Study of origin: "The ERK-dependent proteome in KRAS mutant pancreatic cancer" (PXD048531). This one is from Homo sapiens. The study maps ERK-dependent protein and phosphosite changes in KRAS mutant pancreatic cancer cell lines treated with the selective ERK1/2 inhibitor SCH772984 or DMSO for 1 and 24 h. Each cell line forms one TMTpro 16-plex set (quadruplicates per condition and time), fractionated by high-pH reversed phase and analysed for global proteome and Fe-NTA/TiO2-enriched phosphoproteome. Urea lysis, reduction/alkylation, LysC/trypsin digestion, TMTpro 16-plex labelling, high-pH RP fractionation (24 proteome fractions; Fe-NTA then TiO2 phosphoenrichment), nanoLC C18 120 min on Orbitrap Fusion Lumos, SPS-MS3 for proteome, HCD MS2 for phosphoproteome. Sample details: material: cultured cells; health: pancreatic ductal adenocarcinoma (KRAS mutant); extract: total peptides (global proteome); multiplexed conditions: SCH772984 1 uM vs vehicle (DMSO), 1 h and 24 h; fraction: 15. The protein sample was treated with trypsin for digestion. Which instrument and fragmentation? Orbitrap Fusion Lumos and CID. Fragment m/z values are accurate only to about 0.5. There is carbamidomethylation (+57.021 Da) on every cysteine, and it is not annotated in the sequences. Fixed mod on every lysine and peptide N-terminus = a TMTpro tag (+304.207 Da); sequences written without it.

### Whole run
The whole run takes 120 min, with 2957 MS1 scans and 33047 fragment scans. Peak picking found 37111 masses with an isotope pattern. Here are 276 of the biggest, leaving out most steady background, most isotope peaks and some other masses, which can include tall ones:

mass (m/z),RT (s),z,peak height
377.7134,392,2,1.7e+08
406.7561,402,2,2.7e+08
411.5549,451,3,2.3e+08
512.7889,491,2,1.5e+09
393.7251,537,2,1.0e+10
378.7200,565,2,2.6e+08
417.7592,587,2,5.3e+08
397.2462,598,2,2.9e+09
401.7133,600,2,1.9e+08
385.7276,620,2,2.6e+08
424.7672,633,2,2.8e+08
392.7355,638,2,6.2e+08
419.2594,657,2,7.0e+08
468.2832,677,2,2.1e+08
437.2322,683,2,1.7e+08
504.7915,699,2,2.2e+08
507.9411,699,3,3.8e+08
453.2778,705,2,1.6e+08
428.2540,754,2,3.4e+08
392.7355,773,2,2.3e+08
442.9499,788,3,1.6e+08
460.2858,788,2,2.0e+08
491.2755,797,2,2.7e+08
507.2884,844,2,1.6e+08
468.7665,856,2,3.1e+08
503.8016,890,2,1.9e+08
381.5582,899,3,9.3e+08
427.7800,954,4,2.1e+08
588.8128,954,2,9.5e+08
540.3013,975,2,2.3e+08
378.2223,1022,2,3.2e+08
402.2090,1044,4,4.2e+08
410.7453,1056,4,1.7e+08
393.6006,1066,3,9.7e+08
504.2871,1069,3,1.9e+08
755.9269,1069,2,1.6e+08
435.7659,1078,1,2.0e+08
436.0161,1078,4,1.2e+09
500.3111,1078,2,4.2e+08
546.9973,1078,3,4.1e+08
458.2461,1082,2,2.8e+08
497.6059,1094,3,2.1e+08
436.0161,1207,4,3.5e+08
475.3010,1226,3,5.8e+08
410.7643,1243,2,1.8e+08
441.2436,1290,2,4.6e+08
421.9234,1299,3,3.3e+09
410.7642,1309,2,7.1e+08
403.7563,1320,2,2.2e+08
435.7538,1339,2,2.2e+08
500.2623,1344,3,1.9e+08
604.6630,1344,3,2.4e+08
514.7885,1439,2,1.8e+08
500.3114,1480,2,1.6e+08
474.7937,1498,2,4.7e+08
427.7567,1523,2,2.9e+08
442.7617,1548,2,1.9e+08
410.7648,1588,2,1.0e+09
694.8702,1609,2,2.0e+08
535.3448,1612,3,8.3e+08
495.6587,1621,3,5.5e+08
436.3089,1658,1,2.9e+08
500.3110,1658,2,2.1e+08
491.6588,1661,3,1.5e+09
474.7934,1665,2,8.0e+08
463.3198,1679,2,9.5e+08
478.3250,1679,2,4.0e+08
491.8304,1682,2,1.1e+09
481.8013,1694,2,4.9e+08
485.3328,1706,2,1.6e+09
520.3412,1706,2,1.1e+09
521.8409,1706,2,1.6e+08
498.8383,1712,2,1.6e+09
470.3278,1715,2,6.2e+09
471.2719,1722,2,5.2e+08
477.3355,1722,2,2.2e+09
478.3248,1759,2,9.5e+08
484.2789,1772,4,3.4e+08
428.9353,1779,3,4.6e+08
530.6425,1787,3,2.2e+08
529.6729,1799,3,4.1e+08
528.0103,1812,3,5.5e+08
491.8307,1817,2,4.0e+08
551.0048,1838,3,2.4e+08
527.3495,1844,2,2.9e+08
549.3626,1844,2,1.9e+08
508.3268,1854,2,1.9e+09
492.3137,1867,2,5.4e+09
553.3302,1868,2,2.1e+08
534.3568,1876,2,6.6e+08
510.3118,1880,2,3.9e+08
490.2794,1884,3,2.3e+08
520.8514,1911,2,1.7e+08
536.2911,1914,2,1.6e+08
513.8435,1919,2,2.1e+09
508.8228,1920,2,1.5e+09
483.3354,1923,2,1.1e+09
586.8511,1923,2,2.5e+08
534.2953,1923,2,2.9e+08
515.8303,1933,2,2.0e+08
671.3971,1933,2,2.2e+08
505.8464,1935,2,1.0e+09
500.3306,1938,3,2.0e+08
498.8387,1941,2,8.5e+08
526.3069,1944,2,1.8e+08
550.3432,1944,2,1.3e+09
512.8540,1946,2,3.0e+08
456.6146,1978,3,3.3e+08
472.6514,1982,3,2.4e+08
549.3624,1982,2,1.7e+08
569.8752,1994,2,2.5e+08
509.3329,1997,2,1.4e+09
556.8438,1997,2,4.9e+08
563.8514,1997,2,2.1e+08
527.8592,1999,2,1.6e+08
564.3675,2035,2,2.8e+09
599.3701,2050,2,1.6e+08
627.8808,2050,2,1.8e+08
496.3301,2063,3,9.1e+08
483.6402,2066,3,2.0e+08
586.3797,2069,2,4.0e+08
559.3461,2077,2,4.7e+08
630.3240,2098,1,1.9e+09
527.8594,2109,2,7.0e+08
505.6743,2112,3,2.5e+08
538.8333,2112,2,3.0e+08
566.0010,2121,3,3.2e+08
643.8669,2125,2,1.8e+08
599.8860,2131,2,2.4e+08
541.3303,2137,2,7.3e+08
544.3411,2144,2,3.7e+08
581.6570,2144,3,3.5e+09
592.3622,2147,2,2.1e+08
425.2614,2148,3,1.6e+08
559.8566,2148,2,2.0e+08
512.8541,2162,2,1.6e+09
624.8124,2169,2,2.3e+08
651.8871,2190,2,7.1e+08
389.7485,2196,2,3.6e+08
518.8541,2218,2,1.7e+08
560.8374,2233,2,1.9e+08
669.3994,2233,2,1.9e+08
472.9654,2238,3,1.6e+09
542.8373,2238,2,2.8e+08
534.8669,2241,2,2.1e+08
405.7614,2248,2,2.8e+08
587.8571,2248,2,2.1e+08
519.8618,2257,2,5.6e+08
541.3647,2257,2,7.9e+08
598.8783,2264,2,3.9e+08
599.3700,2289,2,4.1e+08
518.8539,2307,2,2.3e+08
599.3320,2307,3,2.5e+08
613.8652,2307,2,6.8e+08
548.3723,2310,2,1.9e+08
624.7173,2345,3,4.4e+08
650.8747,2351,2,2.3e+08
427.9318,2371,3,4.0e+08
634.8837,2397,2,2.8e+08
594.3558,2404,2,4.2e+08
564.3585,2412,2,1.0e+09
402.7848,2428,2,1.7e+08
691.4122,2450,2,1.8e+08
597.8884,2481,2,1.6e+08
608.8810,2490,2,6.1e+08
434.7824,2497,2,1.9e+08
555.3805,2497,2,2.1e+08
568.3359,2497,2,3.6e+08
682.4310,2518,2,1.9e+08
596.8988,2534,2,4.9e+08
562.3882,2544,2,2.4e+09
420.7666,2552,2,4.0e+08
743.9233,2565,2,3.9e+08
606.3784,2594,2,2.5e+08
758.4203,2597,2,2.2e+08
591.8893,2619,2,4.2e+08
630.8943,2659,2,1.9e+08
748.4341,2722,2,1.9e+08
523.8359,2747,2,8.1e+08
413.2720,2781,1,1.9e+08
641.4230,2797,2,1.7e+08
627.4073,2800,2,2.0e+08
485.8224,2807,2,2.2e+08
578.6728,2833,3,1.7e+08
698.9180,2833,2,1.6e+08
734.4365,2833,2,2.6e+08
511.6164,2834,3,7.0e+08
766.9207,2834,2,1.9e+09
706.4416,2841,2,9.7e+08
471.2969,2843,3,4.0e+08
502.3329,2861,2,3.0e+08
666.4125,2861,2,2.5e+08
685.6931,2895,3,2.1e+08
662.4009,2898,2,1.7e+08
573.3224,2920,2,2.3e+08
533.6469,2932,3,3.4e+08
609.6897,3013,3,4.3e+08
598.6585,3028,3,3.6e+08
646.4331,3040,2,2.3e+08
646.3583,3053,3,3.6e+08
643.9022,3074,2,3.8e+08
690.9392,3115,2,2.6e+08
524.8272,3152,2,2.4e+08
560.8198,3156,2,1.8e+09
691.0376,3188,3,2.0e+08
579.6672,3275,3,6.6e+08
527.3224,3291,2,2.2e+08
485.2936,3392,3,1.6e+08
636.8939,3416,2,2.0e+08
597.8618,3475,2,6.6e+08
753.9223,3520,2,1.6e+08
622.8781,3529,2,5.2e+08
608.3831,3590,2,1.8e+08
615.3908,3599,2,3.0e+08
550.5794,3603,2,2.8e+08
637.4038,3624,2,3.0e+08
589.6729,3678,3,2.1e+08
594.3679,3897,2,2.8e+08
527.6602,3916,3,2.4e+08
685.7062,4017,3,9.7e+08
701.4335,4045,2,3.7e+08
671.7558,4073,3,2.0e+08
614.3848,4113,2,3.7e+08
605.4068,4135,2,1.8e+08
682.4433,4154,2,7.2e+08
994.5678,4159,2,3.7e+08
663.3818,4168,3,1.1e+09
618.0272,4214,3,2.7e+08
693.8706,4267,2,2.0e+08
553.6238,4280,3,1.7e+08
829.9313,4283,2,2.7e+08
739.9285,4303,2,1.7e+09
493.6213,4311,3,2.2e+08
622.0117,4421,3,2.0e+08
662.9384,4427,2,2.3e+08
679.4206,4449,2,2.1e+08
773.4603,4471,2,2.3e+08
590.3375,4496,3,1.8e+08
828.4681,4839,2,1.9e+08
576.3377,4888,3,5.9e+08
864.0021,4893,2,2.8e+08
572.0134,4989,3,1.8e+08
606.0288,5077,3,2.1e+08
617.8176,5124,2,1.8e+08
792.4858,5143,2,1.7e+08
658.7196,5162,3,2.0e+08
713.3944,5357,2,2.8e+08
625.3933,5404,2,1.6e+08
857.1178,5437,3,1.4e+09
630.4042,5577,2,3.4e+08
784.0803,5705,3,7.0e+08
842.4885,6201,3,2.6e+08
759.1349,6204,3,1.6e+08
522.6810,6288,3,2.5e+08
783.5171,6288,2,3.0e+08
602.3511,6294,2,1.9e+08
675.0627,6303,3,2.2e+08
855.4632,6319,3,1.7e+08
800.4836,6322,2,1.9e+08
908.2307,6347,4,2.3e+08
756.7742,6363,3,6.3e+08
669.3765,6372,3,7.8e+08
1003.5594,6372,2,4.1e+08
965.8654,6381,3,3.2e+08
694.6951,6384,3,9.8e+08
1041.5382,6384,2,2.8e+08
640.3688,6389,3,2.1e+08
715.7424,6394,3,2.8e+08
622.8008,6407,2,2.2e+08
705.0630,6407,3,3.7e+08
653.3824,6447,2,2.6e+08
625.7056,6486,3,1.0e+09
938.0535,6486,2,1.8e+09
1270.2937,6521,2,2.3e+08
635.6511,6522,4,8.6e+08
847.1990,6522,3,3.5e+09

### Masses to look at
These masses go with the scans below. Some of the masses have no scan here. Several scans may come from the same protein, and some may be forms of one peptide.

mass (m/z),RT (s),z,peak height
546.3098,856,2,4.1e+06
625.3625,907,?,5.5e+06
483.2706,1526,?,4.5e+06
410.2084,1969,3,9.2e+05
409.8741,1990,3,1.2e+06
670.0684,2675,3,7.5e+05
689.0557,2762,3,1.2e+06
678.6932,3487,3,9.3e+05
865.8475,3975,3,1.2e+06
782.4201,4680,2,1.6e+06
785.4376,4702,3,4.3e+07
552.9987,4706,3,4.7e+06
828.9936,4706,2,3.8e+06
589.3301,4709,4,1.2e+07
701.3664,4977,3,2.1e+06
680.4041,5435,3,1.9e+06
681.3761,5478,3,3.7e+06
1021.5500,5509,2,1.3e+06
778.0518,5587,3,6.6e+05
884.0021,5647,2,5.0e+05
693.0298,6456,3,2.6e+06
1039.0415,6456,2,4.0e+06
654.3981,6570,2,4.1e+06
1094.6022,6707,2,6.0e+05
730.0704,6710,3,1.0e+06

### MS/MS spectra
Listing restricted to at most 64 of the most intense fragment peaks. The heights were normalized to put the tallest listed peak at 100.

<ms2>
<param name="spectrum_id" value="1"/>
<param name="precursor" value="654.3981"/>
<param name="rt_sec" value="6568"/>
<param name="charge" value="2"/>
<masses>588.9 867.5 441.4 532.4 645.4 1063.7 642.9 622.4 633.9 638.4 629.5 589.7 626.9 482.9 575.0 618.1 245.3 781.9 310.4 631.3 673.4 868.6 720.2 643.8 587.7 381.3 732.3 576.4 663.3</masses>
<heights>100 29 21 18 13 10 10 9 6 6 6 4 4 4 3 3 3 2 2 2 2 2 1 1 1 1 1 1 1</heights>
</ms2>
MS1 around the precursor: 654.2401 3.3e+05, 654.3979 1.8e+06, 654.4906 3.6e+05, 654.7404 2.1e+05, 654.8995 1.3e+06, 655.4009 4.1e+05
Putative peptide: VTASGFPVIL (very high)
Source protein: Beta-hexosaminidase subunit beta (HEXB, P07686)
Fragment annotation: y2 (245.3); y4 (441.4); b3 (576.4); y5 or b9 2+ (588.9); b6 (867.5); b6 M+1 (868.6); b8 (1063.7)

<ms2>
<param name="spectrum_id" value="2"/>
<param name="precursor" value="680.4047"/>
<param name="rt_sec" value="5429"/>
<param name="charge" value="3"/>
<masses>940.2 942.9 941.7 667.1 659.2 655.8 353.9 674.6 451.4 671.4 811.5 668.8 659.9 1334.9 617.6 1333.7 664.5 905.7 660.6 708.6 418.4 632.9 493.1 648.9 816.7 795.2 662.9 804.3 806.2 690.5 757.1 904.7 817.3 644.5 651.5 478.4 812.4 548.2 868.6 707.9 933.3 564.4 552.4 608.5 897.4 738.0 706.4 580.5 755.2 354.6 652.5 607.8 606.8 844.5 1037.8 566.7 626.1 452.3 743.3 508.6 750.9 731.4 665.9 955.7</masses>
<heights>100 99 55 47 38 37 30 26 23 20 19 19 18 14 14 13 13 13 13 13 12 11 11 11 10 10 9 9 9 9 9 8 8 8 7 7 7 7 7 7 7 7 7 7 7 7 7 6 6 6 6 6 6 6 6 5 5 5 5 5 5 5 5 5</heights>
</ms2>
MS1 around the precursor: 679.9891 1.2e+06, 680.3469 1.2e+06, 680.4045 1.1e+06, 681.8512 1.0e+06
Putative peptide: ILEALASSEDVRK (very high)
Source protein: Leucyl-cystinyl aminopeptidase (LNPEP, Q9UIQ6)
Fragment annotation: y3 2+ (353.9); b1 (418.4); y1 (451.4); y1 M+1 (452.3); b7-H2O 2+ (493.1); b3 (660.6); b10 2+ (667.1); parent-H2O 3+ (674.6); y10 2+ (690.5); y3 (706.4); b11-H2O 2+ (707.9); b4 (731.4); y11 2+ (755.2); b12 2+ (795.2); y12 2+ (811.5); b5 (844.5); y6 (1037.8); b10 (1333.7)

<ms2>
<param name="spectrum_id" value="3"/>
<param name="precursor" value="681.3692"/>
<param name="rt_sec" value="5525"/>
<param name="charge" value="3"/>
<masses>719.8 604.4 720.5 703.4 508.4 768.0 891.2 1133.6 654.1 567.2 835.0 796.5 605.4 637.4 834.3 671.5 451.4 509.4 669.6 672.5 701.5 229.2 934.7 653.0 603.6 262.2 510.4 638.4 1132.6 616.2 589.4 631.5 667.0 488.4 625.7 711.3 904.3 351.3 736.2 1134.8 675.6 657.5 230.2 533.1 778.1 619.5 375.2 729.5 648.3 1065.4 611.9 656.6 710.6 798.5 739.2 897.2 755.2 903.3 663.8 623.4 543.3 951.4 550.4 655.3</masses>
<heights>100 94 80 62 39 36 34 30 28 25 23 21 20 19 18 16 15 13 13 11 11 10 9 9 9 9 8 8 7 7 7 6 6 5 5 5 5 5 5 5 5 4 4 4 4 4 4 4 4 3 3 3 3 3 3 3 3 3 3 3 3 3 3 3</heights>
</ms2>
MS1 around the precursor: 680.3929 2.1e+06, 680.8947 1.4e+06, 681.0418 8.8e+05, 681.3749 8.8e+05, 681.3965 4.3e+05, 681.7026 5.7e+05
Putative peptide: DIAPPPEECLQLLSR (very high)
Source protein: Nuclear pore complex protein Nup88 (NUP88, Q99567)
Fragment annotation: y2 (262.2); y3 (375.2); y4 (488.4); b3 (604.4); b3 M+1 (605.4); y5 (616.2); b9 2+ (657.5); y11 2+ (671.5); b4 (701.5); y12 2+ (719.8); y6 (729.5); b11 2+ (778.1); b5 (798.5); b12 2+ (834.3); b13 2+ (891.2); b14 2+ (934.7)

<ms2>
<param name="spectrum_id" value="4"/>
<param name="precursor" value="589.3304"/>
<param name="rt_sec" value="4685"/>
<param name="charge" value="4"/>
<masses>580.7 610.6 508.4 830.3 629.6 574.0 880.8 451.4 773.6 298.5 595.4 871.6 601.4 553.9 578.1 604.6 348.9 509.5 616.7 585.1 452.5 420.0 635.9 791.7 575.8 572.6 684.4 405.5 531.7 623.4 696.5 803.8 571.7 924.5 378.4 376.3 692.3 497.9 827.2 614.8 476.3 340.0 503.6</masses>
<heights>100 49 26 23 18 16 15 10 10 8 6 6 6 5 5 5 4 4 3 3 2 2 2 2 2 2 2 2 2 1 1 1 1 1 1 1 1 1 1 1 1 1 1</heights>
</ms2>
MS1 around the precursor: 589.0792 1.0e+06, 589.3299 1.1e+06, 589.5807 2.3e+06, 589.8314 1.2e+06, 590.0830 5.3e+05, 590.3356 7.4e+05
Putative peptide: APPNATLEHFYLTSGK (very high)
Source protein: Ceramide synthase 2 (CERS2, Q96G23)
Fragment annotation: y3 2+ (298.5); y4 2+ (348.9); y1 (451.4); y1 M+1 (452.5); y2 (508.4); y2 M+1 (509.5); parent-H2O 4+ (585.1); y3 (595.4); b11 2+ (773.6); b12 2+ (830.3); b13-H2O 2+ (871.6); b13 2+ (880.8)

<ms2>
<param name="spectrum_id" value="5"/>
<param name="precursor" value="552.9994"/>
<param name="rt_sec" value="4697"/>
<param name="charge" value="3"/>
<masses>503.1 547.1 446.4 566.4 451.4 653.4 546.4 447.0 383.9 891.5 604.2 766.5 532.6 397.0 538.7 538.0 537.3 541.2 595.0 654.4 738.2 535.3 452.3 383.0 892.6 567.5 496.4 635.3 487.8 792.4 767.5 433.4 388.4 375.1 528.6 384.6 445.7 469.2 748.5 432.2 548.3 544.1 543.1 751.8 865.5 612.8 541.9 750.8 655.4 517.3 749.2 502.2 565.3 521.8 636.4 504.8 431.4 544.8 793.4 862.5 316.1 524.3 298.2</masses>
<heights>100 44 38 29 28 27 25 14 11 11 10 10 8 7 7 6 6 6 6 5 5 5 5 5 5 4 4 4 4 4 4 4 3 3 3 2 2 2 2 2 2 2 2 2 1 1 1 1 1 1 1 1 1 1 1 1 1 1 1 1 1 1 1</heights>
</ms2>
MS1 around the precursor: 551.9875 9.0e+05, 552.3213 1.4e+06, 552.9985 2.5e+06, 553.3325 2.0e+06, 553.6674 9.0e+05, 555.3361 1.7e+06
Putative peptide: INPYVLSDK (very high)
Source protein: Leucyl-cystinyl aminopeptidase (LNPEP, Q9UIQ6)
Fragment annotation: y4 2+ (383.9); b4 2+ (397.0); b5 2+ (446.4); y1 (451.4); y1 M+1 (452.3); b6 2+ (503.1); b7-H2O 2+ (537.3); b7 2+ (546.4); parent-H2O 3+ (547.1); y2 (566.4); y2 M+1 (567.5); b8 2+ (604.2); y3 (653.4); y3 M+1 (654.4); y4-H2O (748.5); y4 (766.5); y4 M+1 (767.5); b4 (792.4); b4 M+1 (793.4); b5 (891.5); b5 M+1 (892.6)

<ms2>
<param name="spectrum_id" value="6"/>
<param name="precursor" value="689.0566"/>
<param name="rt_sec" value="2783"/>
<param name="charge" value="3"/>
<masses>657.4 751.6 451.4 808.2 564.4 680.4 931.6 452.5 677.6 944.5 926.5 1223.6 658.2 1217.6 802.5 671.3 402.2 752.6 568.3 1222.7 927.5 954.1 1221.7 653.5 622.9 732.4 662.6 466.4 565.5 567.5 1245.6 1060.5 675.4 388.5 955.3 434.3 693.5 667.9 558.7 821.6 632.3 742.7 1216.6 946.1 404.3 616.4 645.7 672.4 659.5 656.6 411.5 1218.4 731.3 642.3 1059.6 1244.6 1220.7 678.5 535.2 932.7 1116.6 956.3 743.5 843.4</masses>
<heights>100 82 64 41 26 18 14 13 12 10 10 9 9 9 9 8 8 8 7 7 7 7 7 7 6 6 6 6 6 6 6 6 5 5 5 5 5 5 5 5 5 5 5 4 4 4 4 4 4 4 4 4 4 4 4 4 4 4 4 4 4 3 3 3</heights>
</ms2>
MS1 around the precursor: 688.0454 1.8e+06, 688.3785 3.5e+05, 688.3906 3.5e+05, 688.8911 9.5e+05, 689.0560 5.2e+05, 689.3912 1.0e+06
Putative peptide: VQAQAEQGQQELK (very high)
Source protein: Kinesin-like protein KIFC1 (KIFC1, Q9BW19)
Fragment annotation: b1 (404.3); y1-NH3 (434.3); y1 (451.4); y1 M+1 (452.5); y2 (564.4); y2 M+1 (565.5); y9 2+ (667.9); y3 (693.5); b4 (731.3); b11 2+ (751.6); b5 (802.5); b12 2+ (808.2); y4 (821.6); b6 (931.6); b6 M+1 (932.7); b7 (1059.6); b8 (1116.6); b9 (1244.6)

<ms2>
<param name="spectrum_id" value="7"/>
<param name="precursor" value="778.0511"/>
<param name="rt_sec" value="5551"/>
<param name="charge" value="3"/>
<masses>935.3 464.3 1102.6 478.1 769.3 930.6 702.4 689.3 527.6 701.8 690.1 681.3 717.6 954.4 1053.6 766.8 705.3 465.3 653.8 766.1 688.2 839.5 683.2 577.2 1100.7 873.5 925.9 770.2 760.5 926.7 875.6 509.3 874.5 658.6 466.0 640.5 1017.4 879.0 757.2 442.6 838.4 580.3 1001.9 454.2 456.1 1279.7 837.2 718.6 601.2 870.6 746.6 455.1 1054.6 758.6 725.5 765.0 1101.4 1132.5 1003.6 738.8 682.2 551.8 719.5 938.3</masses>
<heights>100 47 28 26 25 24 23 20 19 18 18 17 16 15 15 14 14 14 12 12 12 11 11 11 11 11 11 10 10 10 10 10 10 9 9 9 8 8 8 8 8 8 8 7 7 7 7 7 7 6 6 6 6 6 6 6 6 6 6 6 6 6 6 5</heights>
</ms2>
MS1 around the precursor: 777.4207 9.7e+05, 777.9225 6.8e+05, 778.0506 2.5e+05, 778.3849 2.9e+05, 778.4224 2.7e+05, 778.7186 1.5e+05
Putative peptide: FFGNLAVM[+15.9949]DSPQQICER (very high)
Source protein: 26S proteasome non-ATPase regulatory subunit 5 (PSMD5, Q16401)
Fragment annotation: y3 (464.3); y3 M+1 (465.3); y7 2+ (466.0); y8 2+ (509.3); y4 (577.2); y10 2+ (640.5); b9 2+ (658.6); y5-NH3 (688.2); b10 2+ (701.8); y5 (705.3); y12 2+ (725.5); b14-H2O 2+ (925.9); y7 (930.6); b14 2+ (935.3); b6 (954.4); y8 (1017.4); b7 (1053.6); b7 M+1 (1054.6); y9 (1132.5)

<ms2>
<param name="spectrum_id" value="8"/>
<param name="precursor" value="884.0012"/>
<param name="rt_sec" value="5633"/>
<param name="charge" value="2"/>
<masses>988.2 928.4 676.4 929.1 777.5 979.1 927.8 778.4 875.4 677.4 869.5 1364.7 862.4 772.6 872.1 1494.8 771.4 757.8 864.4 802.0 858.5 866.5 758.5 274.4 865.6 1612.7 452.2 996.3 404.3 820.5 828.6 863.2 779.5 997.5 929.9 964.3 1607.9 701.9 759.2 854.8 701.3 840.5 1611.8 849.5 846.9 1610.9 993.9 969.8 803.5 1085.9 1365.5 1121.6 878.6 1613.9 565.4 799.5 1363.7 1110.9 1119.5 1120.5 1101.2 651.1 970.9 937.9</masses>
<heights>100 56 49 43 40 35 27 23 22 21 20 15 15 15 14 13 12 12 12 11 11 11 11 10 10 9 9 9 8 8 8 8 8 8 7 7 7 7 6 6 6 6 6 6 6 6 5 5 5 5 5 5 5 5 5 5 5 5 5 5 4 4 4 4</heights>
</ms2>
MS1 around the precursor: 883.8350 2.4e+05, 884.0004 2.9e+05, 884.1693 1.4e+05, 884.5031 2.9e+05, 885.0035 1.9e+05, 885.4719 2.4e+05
Putative peptide: no confident match

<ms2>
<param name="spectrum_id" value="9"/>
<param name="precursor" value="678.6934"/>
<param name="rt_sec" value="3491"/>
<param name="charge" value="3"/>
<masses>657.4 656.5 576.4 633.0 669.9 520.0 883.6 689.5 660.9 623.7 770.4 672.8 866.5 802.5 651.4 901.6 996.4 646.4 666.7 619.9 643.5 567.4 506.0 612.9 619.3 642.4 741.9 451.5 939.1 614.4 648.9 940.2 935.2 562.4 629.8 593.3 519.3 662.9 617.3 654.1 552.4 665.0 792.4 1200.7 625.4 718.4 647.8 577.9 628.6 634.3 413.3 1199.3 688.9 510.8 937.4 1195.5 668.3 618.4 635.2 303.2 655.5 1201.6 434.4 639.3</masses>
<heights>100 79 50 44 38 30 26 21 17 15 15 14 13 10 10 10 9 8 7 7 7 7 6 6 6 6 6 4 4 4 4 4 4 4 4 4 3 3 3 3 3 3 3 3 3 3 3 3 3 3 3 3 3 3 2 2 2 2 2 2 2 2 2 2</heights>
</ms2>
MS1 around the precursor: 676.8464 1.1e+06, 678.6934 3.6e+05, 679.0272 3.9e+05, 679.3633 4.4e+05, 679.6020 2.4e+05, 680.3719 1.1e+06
Putative peptide: ETPPTAHLILPEQHM[+15.9949] (very high)
Source protein: Ankyrin repeat and KH domain-containing protein 1 (ANKHD1, Q8IWZ3)
Fragment annotation: y2 (303.2); b1 (434.4); b7 2+ (520.0); b8 2+ (576.4); b3-H2O (614.4); b14 3+ or b9-H2O 2+ (623.7); b9 2+ (633.0); y5-H2O (639.3); y5 (657.4); parent-H2O 3+ (672.8); b10 2+ (689.5); y6 (770.4); b12 2+ (802.5); b13 2+ or y7-NH3 (866.5); y7 or b6-H2O (883.6); b6 (901.6); b14 2+ (935.2)

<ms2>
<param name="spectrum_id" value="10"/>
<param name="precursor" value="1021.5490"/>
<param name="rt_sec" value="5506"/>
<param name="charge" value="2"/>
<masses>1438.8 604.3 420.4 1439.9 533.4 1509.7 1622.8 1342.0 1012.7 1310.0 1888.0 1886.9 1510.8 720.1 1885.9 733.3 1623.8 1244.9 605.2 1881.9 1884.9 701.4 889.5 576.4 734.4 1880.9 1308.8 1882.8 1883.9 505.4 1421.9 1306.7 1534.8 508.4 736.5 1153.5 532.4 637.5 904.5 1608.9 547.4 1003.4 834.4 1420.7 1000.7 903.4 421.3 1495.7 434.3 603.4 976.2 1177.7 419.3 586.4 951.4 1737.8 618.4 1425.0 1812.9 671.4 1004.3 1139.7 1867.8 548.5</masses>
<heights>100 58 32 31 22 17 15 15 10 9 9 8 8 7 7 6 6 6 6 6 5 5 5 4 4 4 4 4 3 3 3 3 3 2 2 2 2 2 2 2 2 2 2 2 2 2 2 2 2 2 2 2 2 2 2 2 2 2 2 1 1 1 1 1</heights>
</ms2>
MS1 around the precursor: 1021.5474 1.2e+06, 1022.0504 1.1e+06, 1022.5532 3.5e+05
Same neutral mass as scan 3, at another charge and at about the same time. Shared peaks include scan 3's b3, b4 and y12 2+.
Putative peptide: DIAPPPEECLQLLSR (very high)
Source protein: Nuclear pore complex protein Nup88 (NUP88, Q99567)
Fragment annotation: b1 (420.4); b1 M+1 (421.3); a2 (505.4); b2 (533.4); a3 (576.4); b3 (604.3); b3 M+1 (605.2); b4 (701.4); y12 2+ (720.1); y7 (889.5); parent-H2O 2+ (1012.7); b8 (1153.5); y10 (1244.9); y11 (1342.0); y12-NH3 (1421.9); y12 (1438.8); y12 M+1 (1439.9); y13 (1509.7); y13 M+1 (1510.8); y14 (1622.8); y14 M+1 (1623.8)

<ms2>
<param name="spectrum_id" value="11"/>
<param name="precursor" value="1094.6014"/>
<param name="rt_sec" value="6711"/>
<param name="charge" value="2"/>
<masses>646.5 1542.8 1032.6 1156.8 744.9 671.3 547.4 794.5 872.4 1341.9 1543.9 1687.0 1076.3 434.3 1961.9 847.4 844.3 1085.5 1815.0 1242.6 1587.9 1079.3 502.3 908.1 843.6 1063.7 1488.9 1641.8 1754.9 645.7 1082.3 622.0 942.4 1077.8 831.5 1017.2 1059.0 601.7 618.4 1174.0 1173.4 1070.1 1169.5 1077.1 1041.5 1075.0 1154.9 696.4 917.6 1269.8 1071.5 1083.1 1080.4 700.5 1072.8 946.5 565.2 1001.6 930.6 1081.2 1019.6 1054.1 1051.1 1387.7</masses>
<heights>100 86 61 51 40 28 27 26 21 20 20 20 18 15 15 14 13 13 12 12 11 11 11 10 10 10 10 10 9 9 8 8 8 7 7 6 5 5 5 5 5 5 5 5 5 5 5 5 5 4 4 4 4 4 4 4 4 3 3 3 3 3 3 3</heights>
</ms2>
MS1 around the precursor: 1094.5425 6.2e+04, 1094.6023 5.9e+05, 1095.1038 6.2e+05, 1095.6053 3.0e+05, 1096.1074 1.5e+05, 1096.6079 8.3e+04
Putative peptide: ELVPSSDPIVFVVGAFAH (very high)
Source protein: Ribosomal RNA small subunit methyltransferase NEP1 (EMG1, Q92979)
Fragment annotation: b1 (434.3); y5 (502.3); b2 (547.4); a3 (618.4); b3 (646.5); y7 (700.5); y8 (847.4); b6 (917.6); y9 (946.5); b7 (1032.6); parent-H2O 2+ (1085.5); y11 (1156.8); b9 (1242.6); b10 (1341.9); b11 (1488.9); y15 (1542.8); y15 M+1 (1543.9); b12 (1587.9); y16 (1641.8); b13 (1687.0); y17 (1754.9); b15 (1815.0)

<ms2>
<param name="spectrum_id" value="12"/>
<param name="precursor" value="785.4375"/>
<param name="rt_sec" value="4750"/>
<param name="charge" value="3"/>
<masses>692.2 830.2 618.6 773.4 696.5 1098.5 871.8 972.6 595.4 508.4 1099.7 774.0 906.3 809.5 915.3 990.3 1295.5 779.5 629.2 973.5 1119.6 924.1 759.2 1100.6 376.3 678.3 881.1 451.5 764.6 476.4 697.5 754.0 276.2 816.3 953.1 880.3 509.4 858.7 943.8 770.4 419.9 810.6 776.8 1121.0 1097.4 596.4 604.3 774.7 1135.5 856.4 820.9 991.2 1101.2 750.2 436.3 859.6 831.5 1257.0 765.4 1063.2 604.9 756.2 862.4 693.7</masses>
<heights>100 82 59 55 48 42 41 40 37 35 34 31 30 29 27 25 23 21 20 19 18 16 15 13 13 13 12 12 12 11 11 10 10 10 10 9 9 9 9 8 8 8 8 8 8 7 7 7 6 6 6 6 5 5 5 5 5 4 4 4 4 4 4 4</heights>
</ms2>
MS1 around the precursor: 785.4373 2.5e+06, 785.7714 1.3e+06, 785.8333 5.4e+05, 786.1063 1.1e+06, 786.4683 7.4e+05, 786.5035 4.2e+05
The same neutral mass as scan 4, in a different charge state. Recurring here: scan 4's b11 2+, b12 2+, b13 2+, y2 and y3.
Putative peptide: APPNATLEHFYLTSGK (very high)
Source protein: Ceramide synthase 2 (CERS2, Q96G23)
Fragment annotation: b1 (376.3); y8 3+ or b6-H2O 2+ (419.9); y2 (508.4); y2 M+1 (509.4); y3 (595.4); y3 M+1 (596.4); b9 2+ (618.6); y8 2+ (629.2); b10 2+ (692.2); y4 (696.5); y4 M+1 (697.5); y10 2+ (750.2); b11-H2O 2+ (764.6); b11 2+ (773.4); parent-H2O 3+ (779.5); y5 (809.5); y5 M+1 (810.6); b12-H2O 2+ (820.9); b12 2+ (830.2); b6 (856.4); b13 2+ (880.3); b14 2+ (924.1); y6 (972.6); y6 M+1 (973.5); y15 2+ (990.3); b8 (1098.5); y7 (1119.6)

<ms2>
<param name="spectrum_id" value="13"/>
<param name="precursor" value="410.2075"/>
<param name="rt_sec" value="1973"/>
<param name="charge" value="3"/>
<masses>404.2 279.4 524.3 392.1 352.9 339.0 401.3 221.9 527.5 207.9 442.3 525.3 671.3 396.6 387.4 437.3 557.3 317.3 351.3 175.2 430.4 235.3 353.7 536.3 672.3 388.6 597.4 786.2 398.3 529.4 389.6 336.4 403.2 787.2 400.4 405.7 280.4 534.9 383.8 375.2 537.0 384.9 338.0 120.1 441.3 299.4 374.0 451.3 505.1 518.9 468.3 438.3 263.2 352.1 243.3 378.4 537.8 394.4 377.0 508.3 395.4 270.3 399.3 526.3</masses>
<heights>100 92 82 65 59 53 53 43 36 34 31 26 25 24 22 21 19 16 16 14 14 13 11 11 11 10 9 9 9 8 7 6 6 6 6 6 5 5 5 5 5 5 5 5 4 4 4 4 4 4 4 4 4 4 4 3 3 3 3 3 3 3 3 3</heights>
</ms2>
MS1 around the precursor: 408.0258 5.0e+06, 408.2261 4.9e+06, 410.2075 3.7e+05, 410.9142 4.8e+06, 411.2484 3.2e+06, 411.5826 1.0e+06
Putative peptide: HDFSFDR as its M+1 isotope (high)
Source protein: Kinesin-like protein KIFC1 (KIFC1, Q9BW19)
Fragment annotation: immonium F (120.1); y1 (175.2); b1 2+ (221.9); b2 2+ (279.4); y5 2+ (336.4); b3 2+ (352.9); b4-H2O 2+ (387.4); b4 2+ (396.6); parent-H2O 3+ (404.2); y3 (437.3); y3 M+1 (438.3); b1 (442.3); y4 (524.3); y4 M+1 (525.3); b6 2+ (527.5); a2 (529.4); b2 (557.3); y5 (671.3); y5 M+1 (672.3)

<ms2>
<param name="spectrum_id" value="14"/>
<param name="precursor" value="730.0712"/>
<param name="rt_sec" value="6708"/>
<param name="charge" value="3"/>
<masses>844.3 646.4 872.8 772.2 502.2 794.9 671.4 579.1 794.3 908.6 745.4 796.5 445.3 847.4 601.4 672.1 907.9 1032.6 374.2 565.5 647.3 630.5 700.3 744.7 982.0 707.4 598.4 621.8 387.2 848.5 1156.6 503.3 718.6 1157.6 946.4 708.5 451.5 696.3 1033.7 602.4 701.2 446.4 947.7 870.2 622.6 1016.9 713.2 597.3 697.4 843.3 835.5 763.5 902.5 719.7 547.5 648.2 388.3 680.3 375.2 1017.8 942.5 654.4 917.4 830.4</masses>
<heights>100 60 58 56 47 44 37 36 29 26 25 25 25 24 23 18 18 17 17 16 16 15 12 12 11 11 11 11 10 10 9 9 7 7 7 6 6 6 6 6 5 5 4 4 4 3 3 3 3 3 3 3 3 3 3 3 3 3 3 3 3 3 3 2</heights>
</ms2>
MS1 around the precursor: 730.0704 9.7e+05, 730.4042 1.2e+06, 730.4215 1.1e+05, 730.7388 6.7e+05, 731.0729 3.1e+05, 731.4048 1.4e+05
The same neutral mass as scan 11, in a different charge state and at about the same time. Shared peaks include scan 11's b3, b6, b7, y5, y7, y8, y9 and y11.
Putative peptide: ELVPSSDPIVFVVGAFAH (very high)
Source protein: Ribosomal RNA small subunit methyltransferase NEP1 (EMG1, Q92979)
Fragment annotation: y3 (374.2); y3 M+1 (375.2); y4 (445.3); y4 M+1 (446.4); y5 (502.2); y5 M+1 (503.3); b2 (547.5); b8 2+ (565.5); y11 2+ (579.1); y6 (601.4); y6 M+1 (602.4); b9 2+ (621.8); b3 (646.4); b3 M+1 (647.3); b10 2+ (671.4); y7 (700.3); y7 M+1 (701.2); y15 2+ (772.2); b12 2+ (794.9); b5 (830.4); b13 2+ (844.3); y8 (847.4); y8 M+1 (848.5); b14 2+ (872.8); b15 2+ (907.9); b6 (917.4); y9 (946.4); b16 2+ (982.0); b7 (1032.6); b7 M+1 (1033.7); y11 (1156.6); y11 M+1 (1157.6)

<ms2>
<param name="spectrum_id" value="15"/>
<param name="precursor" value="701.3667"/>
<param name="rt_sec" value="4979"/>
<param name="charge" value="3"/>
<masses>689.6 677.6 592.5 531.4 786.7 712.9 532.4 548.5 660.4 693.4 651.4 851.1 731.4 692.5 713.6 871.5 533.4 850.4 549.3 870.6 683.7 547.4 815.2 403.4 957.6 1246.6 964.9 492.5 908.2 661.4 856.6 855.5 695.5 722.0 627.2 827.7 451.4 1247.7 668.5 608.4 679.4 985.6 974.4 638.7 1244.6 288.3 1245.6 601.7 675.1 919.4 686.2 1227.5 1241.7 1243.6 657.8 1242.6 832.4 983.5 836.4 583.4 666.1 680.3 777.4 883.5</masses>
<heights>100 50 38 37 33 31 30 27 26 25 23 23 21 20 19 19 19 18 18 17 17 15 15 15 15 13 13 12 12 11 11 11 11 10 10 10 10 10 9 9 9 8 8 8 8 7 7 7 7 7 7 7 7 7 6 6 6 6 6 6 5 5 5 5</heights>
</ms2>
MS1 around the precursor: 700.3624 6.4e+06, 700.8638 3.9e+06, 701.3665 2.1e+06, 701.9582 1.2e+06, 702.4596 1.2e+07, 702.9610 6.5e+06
Putative peptide: TTSEIFLSSTAEGADLR (high)
Source protein: Ankyrin repeat and KH domain-containing protein 1 (ANKHD1, Q8IWZ3)
Fragment annotation: y2 (288.3); y3 (403.4); y9-H2O 2+ (451.4); b6 2+ (492.5); y5 (531.4); b8-H2O 2+ (583.4); b8 2+ (592.5); y6 (660.4); y6 M+1 (661.4); b10-H2O 2+ (677.6); b11-H2O 2+ (712.9); b11 2+ (722.0); y7 (731.4); b12-H2O 2+ (777.4); b12 2+ (786.7); b13 2+ (815.2); y8 (832.4); b5 (836.4); b14 2+ (850.4); b15 2+ (908.2); y9 (919.4); b16 2+ (964.9); b6 (983.5)

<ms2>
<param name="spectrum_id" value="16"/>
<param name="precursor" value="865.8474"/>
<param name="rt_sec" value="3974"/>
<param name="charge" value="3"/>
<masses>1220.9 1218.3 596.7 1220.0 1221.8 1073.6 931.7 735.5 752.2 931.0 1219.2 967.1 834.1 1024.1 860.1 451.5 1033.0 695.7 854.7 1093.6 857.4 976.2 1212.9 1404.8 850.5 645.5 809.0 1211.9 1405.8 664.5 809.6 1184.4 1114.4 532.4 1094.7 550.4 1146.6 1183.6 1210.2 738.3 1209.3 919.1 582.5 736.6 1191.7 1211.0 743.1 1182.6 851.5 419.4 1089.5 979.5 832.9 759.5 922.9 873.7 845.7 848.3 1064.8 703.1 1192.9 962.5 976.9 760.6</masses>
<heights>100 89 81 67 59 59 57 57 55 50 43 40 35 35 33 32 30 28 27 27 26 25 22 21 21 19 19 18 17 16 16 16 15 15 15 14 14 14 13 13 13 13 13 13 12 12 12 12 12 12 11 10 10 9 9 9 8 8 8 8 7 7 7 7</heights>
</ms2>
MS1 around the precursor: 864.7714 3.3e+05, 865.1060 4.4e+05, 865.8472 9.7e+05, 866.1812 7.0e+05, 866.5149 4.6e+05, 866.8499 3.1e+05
Putative peptide: NIINKPTINEDANVK (very high)
Source protein: Kinesin-like protein KIF16B (KIF16B, Q96L93)
Fragment annotation: b1 (419.4); y1 (451.5); b2 or y2-H2O (532.4); y2 (550.4); b5 2+ (596.7); b3 (645.5); y3 (664.5); b7 2+ (695.7); y10 2+ (703.1); y4 (735.5); y4 M+1 (736.6); b8-H2O 2+ (743.1); b8 2+ (752.2); b4 (759.5); b9 2+ (809.0); y5 (850.5); y5 M+1 (851.5); parent-H2O 3+ (860.1); b10 2+ (873.7); y11 2+ (919.1); b11 2+ (931.0); y6-NH3 (962.5); y12 2+ (976.2); y6 (979.5); b13 2+ (1024.1); y13 2+ (1033.0); b14 2+ (1073.6); y14 2+ (1089.5); y7 (1093.6); y7 M+1 (1094.7); b5 (1191.7); b5 M+1 (1192.9); y10 (1404.8); y10 M+1 (1405.8)

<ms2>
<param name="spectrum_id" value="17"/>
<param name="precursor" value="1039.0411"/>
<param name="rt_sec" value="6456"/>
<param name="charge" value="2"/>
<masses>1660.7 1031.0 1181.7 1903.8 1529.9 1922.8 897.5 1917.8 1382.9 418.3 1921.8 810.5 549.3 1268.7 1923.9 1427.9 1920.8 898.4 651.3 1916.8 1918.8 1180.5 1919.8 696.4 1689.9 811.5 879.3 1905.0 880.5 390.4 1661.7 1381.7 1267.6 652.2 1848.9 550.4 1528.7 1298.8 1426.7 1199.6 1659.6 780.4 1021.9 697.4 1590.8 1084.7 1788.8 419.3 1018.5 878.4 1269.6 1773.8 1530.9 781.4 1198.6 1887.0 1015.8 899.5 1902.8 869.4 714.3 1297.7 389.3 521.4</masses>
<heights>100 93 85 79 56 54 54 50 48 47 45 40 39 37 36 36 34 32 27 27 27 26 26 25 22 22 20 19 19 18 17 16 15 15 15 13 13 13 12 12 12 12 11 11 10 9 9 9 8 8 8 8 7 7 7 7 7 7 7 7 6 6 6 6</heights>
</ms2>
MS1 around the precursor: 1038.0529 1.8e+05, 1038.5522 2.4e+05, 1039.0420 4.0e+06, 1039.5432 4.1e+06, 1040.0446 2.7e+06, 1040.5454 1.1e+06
Putative peptide: LMFNSPGFVEYVVDR (very high)
Source protein: 26S proteasome non-ATPase regulatory subunit 5 (PSMD5, Q16401)
Fragment annotation: y3 (389.3); a1 (390.4); b1 (418.3); b1 M+1 (419.3); a2 (521.4); b2 (549.3); b2 M+1 (550.4); y5 (651.3); y5 M+1 (652.2); b3 (696.4); b3 M+1 (697.4); y6 (780.4); y6 M+1 (781.4); b4 (810.5); b4 M+1 (811.5); a5 (869.4); y7 or b5-H2O (879.3); b5 (897.5); b5 M+1 (898.4); parent-NH3 2+ (1031.0); y10 (1180.5); b8 (1198.6); y11 (1267.6); b9 (1297.7); y12 (1381.7); b10 (1426.7); y13 (1528.7); y14 (1659.6); b14 (1902.8)

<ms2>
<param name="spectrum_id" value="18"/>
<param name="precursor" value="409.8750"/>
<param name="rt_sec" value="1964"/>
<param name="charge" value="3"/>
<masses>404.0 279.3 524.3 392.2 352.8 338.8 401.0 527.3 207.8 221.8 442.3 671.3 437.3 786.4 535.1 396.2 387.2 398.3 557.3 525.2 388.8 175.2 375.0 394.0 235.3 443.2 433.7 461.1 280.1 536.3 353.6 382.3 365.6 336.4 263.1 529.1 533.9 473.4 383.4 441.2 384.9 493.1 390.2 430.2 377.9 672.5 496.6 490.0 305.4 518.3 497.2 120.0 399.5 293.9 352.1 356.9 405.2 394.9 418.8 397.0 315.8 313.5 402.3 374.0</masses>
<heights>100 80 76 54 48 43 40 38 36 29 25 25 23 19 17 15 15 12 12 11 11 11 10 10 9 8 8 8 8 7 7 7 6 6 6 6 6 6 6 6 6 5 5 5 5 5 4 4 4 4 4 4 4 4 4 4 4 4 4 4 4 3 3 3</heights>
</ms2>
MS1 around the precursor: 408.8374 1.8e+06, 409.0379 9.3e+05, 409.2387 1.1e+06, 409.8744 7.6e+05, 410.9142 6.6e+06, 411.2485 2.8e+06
Putative peptide: HDFSFDR (high)
Source protein: Kinesin-like protein KIFC1 (KIFC1, Q9BW19)
Fragment annotation: y1 (175.2); b1 2+ (221.8); b2 2+ (279.3); y5 2+ (336.4); b3 2+ (352.8); b4-H2O 2+ (387.2); y6 2+ (394.0); b4 2+ (396.2); parent-H2O 3+ (404.0); y3 (437.3); b1 (442.3); b1 M+1 (443.2); y4 (524.3); y4 M+1 (525.2); b6 2+ (527.3); b2 (557.3); y5 (671.3); y6 (786.4)

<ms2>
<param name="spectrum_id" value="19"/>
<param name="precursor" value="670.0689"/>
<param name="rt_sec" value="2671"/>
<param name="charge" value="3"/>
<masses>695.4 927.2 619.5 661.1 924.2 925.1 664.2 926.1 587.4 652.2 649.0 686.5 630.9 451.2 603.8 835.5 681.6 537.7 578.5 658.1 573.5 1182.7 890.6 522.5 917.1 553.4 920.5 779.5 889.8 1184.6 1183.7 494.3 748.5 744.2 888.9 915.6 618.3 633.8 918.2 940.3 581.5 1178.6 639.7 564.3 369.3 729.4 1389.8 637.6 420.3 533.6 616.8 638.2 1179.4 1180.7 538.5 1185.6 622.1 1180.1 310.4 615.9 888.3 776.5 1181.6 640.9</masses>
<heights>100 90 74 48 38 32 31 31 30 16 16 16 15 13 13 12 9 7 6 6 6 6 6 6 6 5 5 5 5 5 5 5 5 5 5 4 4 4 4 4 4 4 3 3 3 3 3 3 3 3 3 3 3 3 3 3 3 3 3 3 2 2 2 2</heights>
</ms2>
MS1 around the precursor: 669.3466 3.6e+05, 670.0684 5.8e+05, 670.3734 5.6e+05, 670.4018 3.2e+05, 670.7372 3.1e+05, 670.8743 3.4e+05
Putative peptide: KYSSVSEPAK (very high)
Source protein: Phospholipase A-2-activating protein (PLAA, Q9Y263)
Fragment annotation: b1 2+ (369.3); y1 or b2 2+ (451.2); y2 (522.5); b5 2+ (587.4); y3 (619.5); b6 2+ (630.9); parent-H2O 3+ (664.2); b7-H2O 2+ (686.5); b7 2+ (695.4); b8 2+ (744.2); y4 (748.5); b9 2+ (779.5); y5 (835.5); b7 (1389.8)

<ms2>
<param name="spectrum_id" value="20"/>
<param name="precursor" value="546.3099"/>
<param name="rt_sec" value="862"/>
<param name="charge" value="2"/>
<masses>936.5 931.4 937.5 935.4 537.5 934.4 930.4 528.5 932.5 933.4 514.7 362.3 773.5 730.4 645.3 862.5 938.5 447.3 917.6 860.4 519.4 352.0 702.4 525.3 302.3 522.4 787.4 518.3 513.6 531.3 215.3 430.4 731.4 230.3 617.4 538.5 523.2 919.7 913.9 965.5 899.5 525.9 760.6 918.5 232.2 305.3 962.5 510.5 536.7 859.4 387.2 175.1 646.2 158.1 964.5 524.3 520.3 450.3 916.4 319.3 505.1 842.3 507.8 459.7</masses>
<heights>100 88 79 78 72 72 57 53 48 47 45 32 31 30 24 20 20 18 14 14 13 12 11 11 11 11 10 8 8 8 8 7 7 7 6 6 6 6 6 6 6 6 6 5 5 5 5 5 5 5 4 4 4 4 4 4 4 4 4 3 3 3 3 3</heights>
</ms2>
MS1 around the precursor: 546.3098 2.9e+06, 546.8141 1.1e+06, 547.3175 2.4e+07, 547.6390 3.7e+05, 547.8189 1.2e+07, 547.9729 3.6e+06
Putative peptide: GPSVGASGR (very high)
Source protein: RNA-binding protein 6 (RBM6, P78332)
Fragment annotation: y1-NH3 (158.1); y1 (175.1); y2 (232.2); y3 (319.3); b1 (362.3); y5 (447.3); a3 (518.3); parent-H2O 2+ (537.5); a4 (617.4); b4 (645.3); b4 M+1 (646.2); b5 (702.4); y8 (730.4); y8 M+1 (731.4); b6 (773.5); b7 (860.4); b8-H2O (899.5); b8 (917.6); b8 M+1 (918.5)

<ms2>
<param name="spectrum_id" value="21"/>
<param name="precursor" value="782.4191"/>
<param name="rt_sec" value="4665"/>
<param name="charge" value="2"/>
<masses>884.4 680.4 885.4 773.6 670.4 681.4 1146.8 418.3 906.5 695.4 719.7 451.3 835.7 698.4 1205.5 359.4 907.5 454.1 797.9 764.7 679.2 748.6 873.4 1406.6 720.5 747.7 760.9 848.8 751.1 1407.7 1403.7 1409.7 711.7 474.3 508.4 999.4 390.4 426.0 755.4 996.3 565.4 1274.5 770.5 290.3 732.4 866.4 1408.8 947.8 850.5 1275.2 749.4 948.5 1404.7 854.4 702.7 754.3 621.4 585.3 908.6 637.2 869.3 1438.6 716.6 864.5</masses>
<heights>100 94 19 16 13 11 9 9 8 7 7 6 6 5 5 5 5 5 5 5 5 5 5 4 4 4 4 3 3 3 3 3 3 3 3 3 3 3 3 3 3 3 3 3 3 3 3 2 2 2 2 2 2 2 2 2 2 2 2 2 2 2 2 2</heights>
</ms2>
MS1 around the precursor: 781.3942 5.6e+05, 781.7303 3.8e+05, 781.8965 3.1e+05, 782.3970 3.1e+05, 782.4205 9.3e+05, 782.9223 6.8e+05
Putative peptide: IFDPSPEDIAR (very high)
Source protein: GTP-binding protein 8 (GTPBP8, Q8N3Z3)
Fragment annotation: y3 (359.4); a1 (390.4); b1 (418.3); y4 (474.3); b2 (565.4); y5-H2O (585.3); b3 (680.4); b3 M+1 (681.4); a4 (749.4); parent-H2O 2+ (773.6); b5 (864.5); y8-H2O (866.4); y8 (884.4); y8 M+1 (885.4); y9 (999.4); y10 (1146.8); b8 (1205.5)

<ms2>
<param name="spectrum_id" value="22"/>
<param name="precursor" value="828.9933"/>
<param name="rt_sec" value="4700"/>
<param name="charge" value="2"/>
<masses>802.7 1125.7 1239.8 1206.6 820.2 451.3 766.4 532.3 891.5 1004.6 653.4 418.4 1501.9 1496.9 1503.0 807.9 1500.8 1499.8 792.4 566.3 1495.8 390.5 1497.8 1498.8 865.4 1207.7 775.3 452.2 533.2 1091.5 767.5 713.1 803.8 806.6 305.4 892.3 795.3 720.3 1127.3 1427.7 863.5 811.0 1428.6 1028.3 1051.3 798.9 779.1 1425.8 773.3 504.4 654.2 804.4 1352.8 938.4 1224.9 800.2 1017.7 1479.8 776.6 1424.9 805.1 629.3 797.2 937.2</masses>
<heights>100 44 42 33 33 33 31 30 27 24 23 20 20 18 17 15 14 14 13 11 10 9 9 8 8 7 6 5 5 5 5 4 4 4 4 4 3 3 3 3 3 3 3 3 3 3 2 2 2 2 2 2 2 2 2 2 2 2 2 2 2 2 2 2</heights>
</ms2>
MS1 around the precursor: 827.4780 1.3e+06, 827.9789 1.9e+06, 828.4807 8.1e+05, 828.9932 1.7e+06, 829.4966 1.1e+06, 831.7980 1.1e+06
The same neutral mass as scan 5, in a different charge state and at about the same time. The peaks in common include scan 5's b4, b5, y1, y2, y3 and y4.
Putative peptide: INPYVLSDK (very high)
Source protein: Leucyl-cystinyl aminopeptidase (LNPEP, Q9UIQ6)
Fragment annotation: b1 (418.4); y1 (451.3); y1 M+1 (452.2); a2 (504.4); b2 (532.3); b2 M+1 (533.2); y2 (566.3); b3 (629.3); y3 (653.4); y3 M+1 (654.2); y4 (766.4); y4 M+1 (767.5); b4 (792.4); parent-H2O 2+ (820.2); a5 (863.5); y5 (865.4); b5 (891.5); b5 M+1 (892.3); b6 (1004.6); b7 (1091.5); y7 (1125.7); b8 (1206.6); b8 M+1 (1207.7); y8 (1239.8)

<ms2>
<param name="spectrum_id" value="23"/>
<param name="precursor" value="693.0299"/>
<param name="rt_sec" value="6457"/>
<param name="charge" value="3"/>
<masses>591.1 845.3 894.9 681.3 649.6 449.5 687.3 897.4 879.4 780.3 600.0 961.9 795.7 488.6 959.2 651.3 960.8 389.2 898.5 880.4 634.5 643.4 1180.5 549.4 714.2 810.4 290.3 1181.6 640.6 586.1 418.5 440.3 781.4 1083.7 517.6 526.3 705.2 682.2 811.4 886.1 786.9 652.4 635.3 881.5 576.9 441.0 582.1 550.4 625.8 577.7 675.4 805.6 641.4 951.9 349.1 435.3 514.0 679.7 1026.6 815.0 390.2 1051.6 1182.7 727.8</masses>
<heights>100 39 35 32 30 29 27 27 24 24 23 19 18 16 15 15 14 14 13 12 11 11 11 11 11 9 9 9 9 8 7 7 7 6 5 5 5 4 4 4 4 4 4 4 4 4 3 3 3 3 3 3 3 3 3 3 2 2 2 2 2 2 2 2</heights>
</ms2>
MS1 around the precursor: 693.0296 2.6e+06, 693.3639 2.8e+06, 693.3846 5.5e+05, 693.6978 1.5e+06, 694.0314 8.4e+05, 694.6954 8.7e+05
The same neutral mass as scan 17, at another charge and at about the same time. The peaks in common include that scan's b2, b4, b5, y3, y5, y6 and y10.
Putative peptide: LMFNSPGFVEYVVDR (very high)
Source protein: 26S proteasome non-ATPase regulatory subunit 5 (PSMD5, Q16401)
Fragment annotation: y2 (290.3); y3 (389.2); y7 2+ (440.3); y8 2+ (514.0); b7 2+ (526.3); b2 (549.4); b2 M+1 (550.4); y10 2+ (591.1); b8 2+ (600.0); y11 2+ (634.5); b9 2+ (649.6); y5 (651.3); y5 M+1 (652.4); parent-H2O 3+ (687.3); b10 2+ (714.2); y6 (780.3); y6 M+1 (781.4); b11 2+ (795.7); b4 (810.4); b4 M+1 (811.4); b12 2+ (845.3); y7 or b5-H2O (879.4); b13 2+ (894.9); b5 (897.4); b5 M+1 (898.5); b14 2+ (951.9); y8 (1026.6); b7 (1051.6); y10 (1180.5); y10 M+1 (1181.6)

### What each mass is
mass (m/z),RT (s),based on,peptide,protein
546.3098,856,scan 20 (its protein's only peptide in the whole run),GPSVGASGR,RBM6 (rests on one peptide)
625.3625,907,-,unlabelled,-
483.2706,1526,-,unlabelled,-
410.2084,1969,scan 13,HDFSFDR as its M+1 isotope,KIFC1
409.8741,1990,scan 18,HDFSFDR,KIFC1
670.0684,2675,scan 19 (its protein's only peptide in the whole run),KYSSVSEPAK,PLAA (rests on one peptide)
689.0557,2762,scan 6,VQAQAEQGQQELK,KIFC1
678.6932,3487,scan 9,ETPPTAHLILPEQHM[+15.9949],ANKHD1
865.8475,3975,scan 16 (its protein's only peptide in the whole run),NIINKPTINEDANVK,KIF16B (rests on one peptide)
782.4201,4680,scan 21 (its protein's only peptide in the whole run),IFDPSPEDIAR,GTPBP8 (rests on one peptide)
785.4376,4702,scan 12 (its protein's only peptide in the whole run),APPNATLEHFYLTSGK,CERS2 (rests on one peptide)
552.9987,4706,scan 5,INPYVLSDK,LNPEP
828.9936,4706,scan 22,INPYVLSDK,LNPEP
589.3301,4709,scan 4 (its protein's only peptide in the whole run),APPNATLEHFYLTSGK,CERS2 (rests on one peptide)
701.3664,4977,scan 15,TTSEIFLSSTAEGADLR,ANKHD1
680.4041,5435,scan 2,ILEALASSEDVRK,LNPEP
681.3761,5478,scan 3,DIAPPPEECLQLLSR,NUP88
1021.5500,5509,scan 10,DIAPPPEECLQLLSR,NUP88
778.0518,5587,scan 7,FFGNLAVM[+15.9949]DSPQQICER,PSMD5
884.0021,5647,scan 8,unlabelled,-
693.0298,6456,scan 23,LMFNSPGFVEYVVDR,PSMD5
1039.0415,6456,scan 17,LMFNSPGFVEYVVDR,PSMD5
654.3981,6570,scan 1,VTASGFPVIL,HEXB
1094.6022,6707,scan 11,ELVPSSDPIVFVVGAFAH,EMG1
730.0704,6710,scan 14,ELVPSSDPIVFVVGAFAH,EMG1

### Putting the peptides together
- Scans 2, 5 and 22: 2 peptides of Leucyl-cystinyl aminopeptidase (LNPEP, Q9UIQ6). These scans cover residues 718-726 and 893-905 of its 1025 residues.
- Scans 6, 13 and 18: 2 peptides of Kinesin-like protein KIFC1 (KIFC1, Q9BW19). These scans cover residues 195-207 and 370-376 of its 673 residues.
- Scans 7, 17 and 23: 2 peptides of 26S proteasome non-ATPase regulatory subunit 5 (PSMD5, Q16401). These scans cover residues 276-292 and 430-444 of its 504 residues.
- Scans 9 and 15: 2 peptides of Ankyrin repeat and KH domain-containing protein 1 (ANKHD1, Q8IWZ3). These scans cover residues 120-136 and 1552-1566 of its 2542 residues.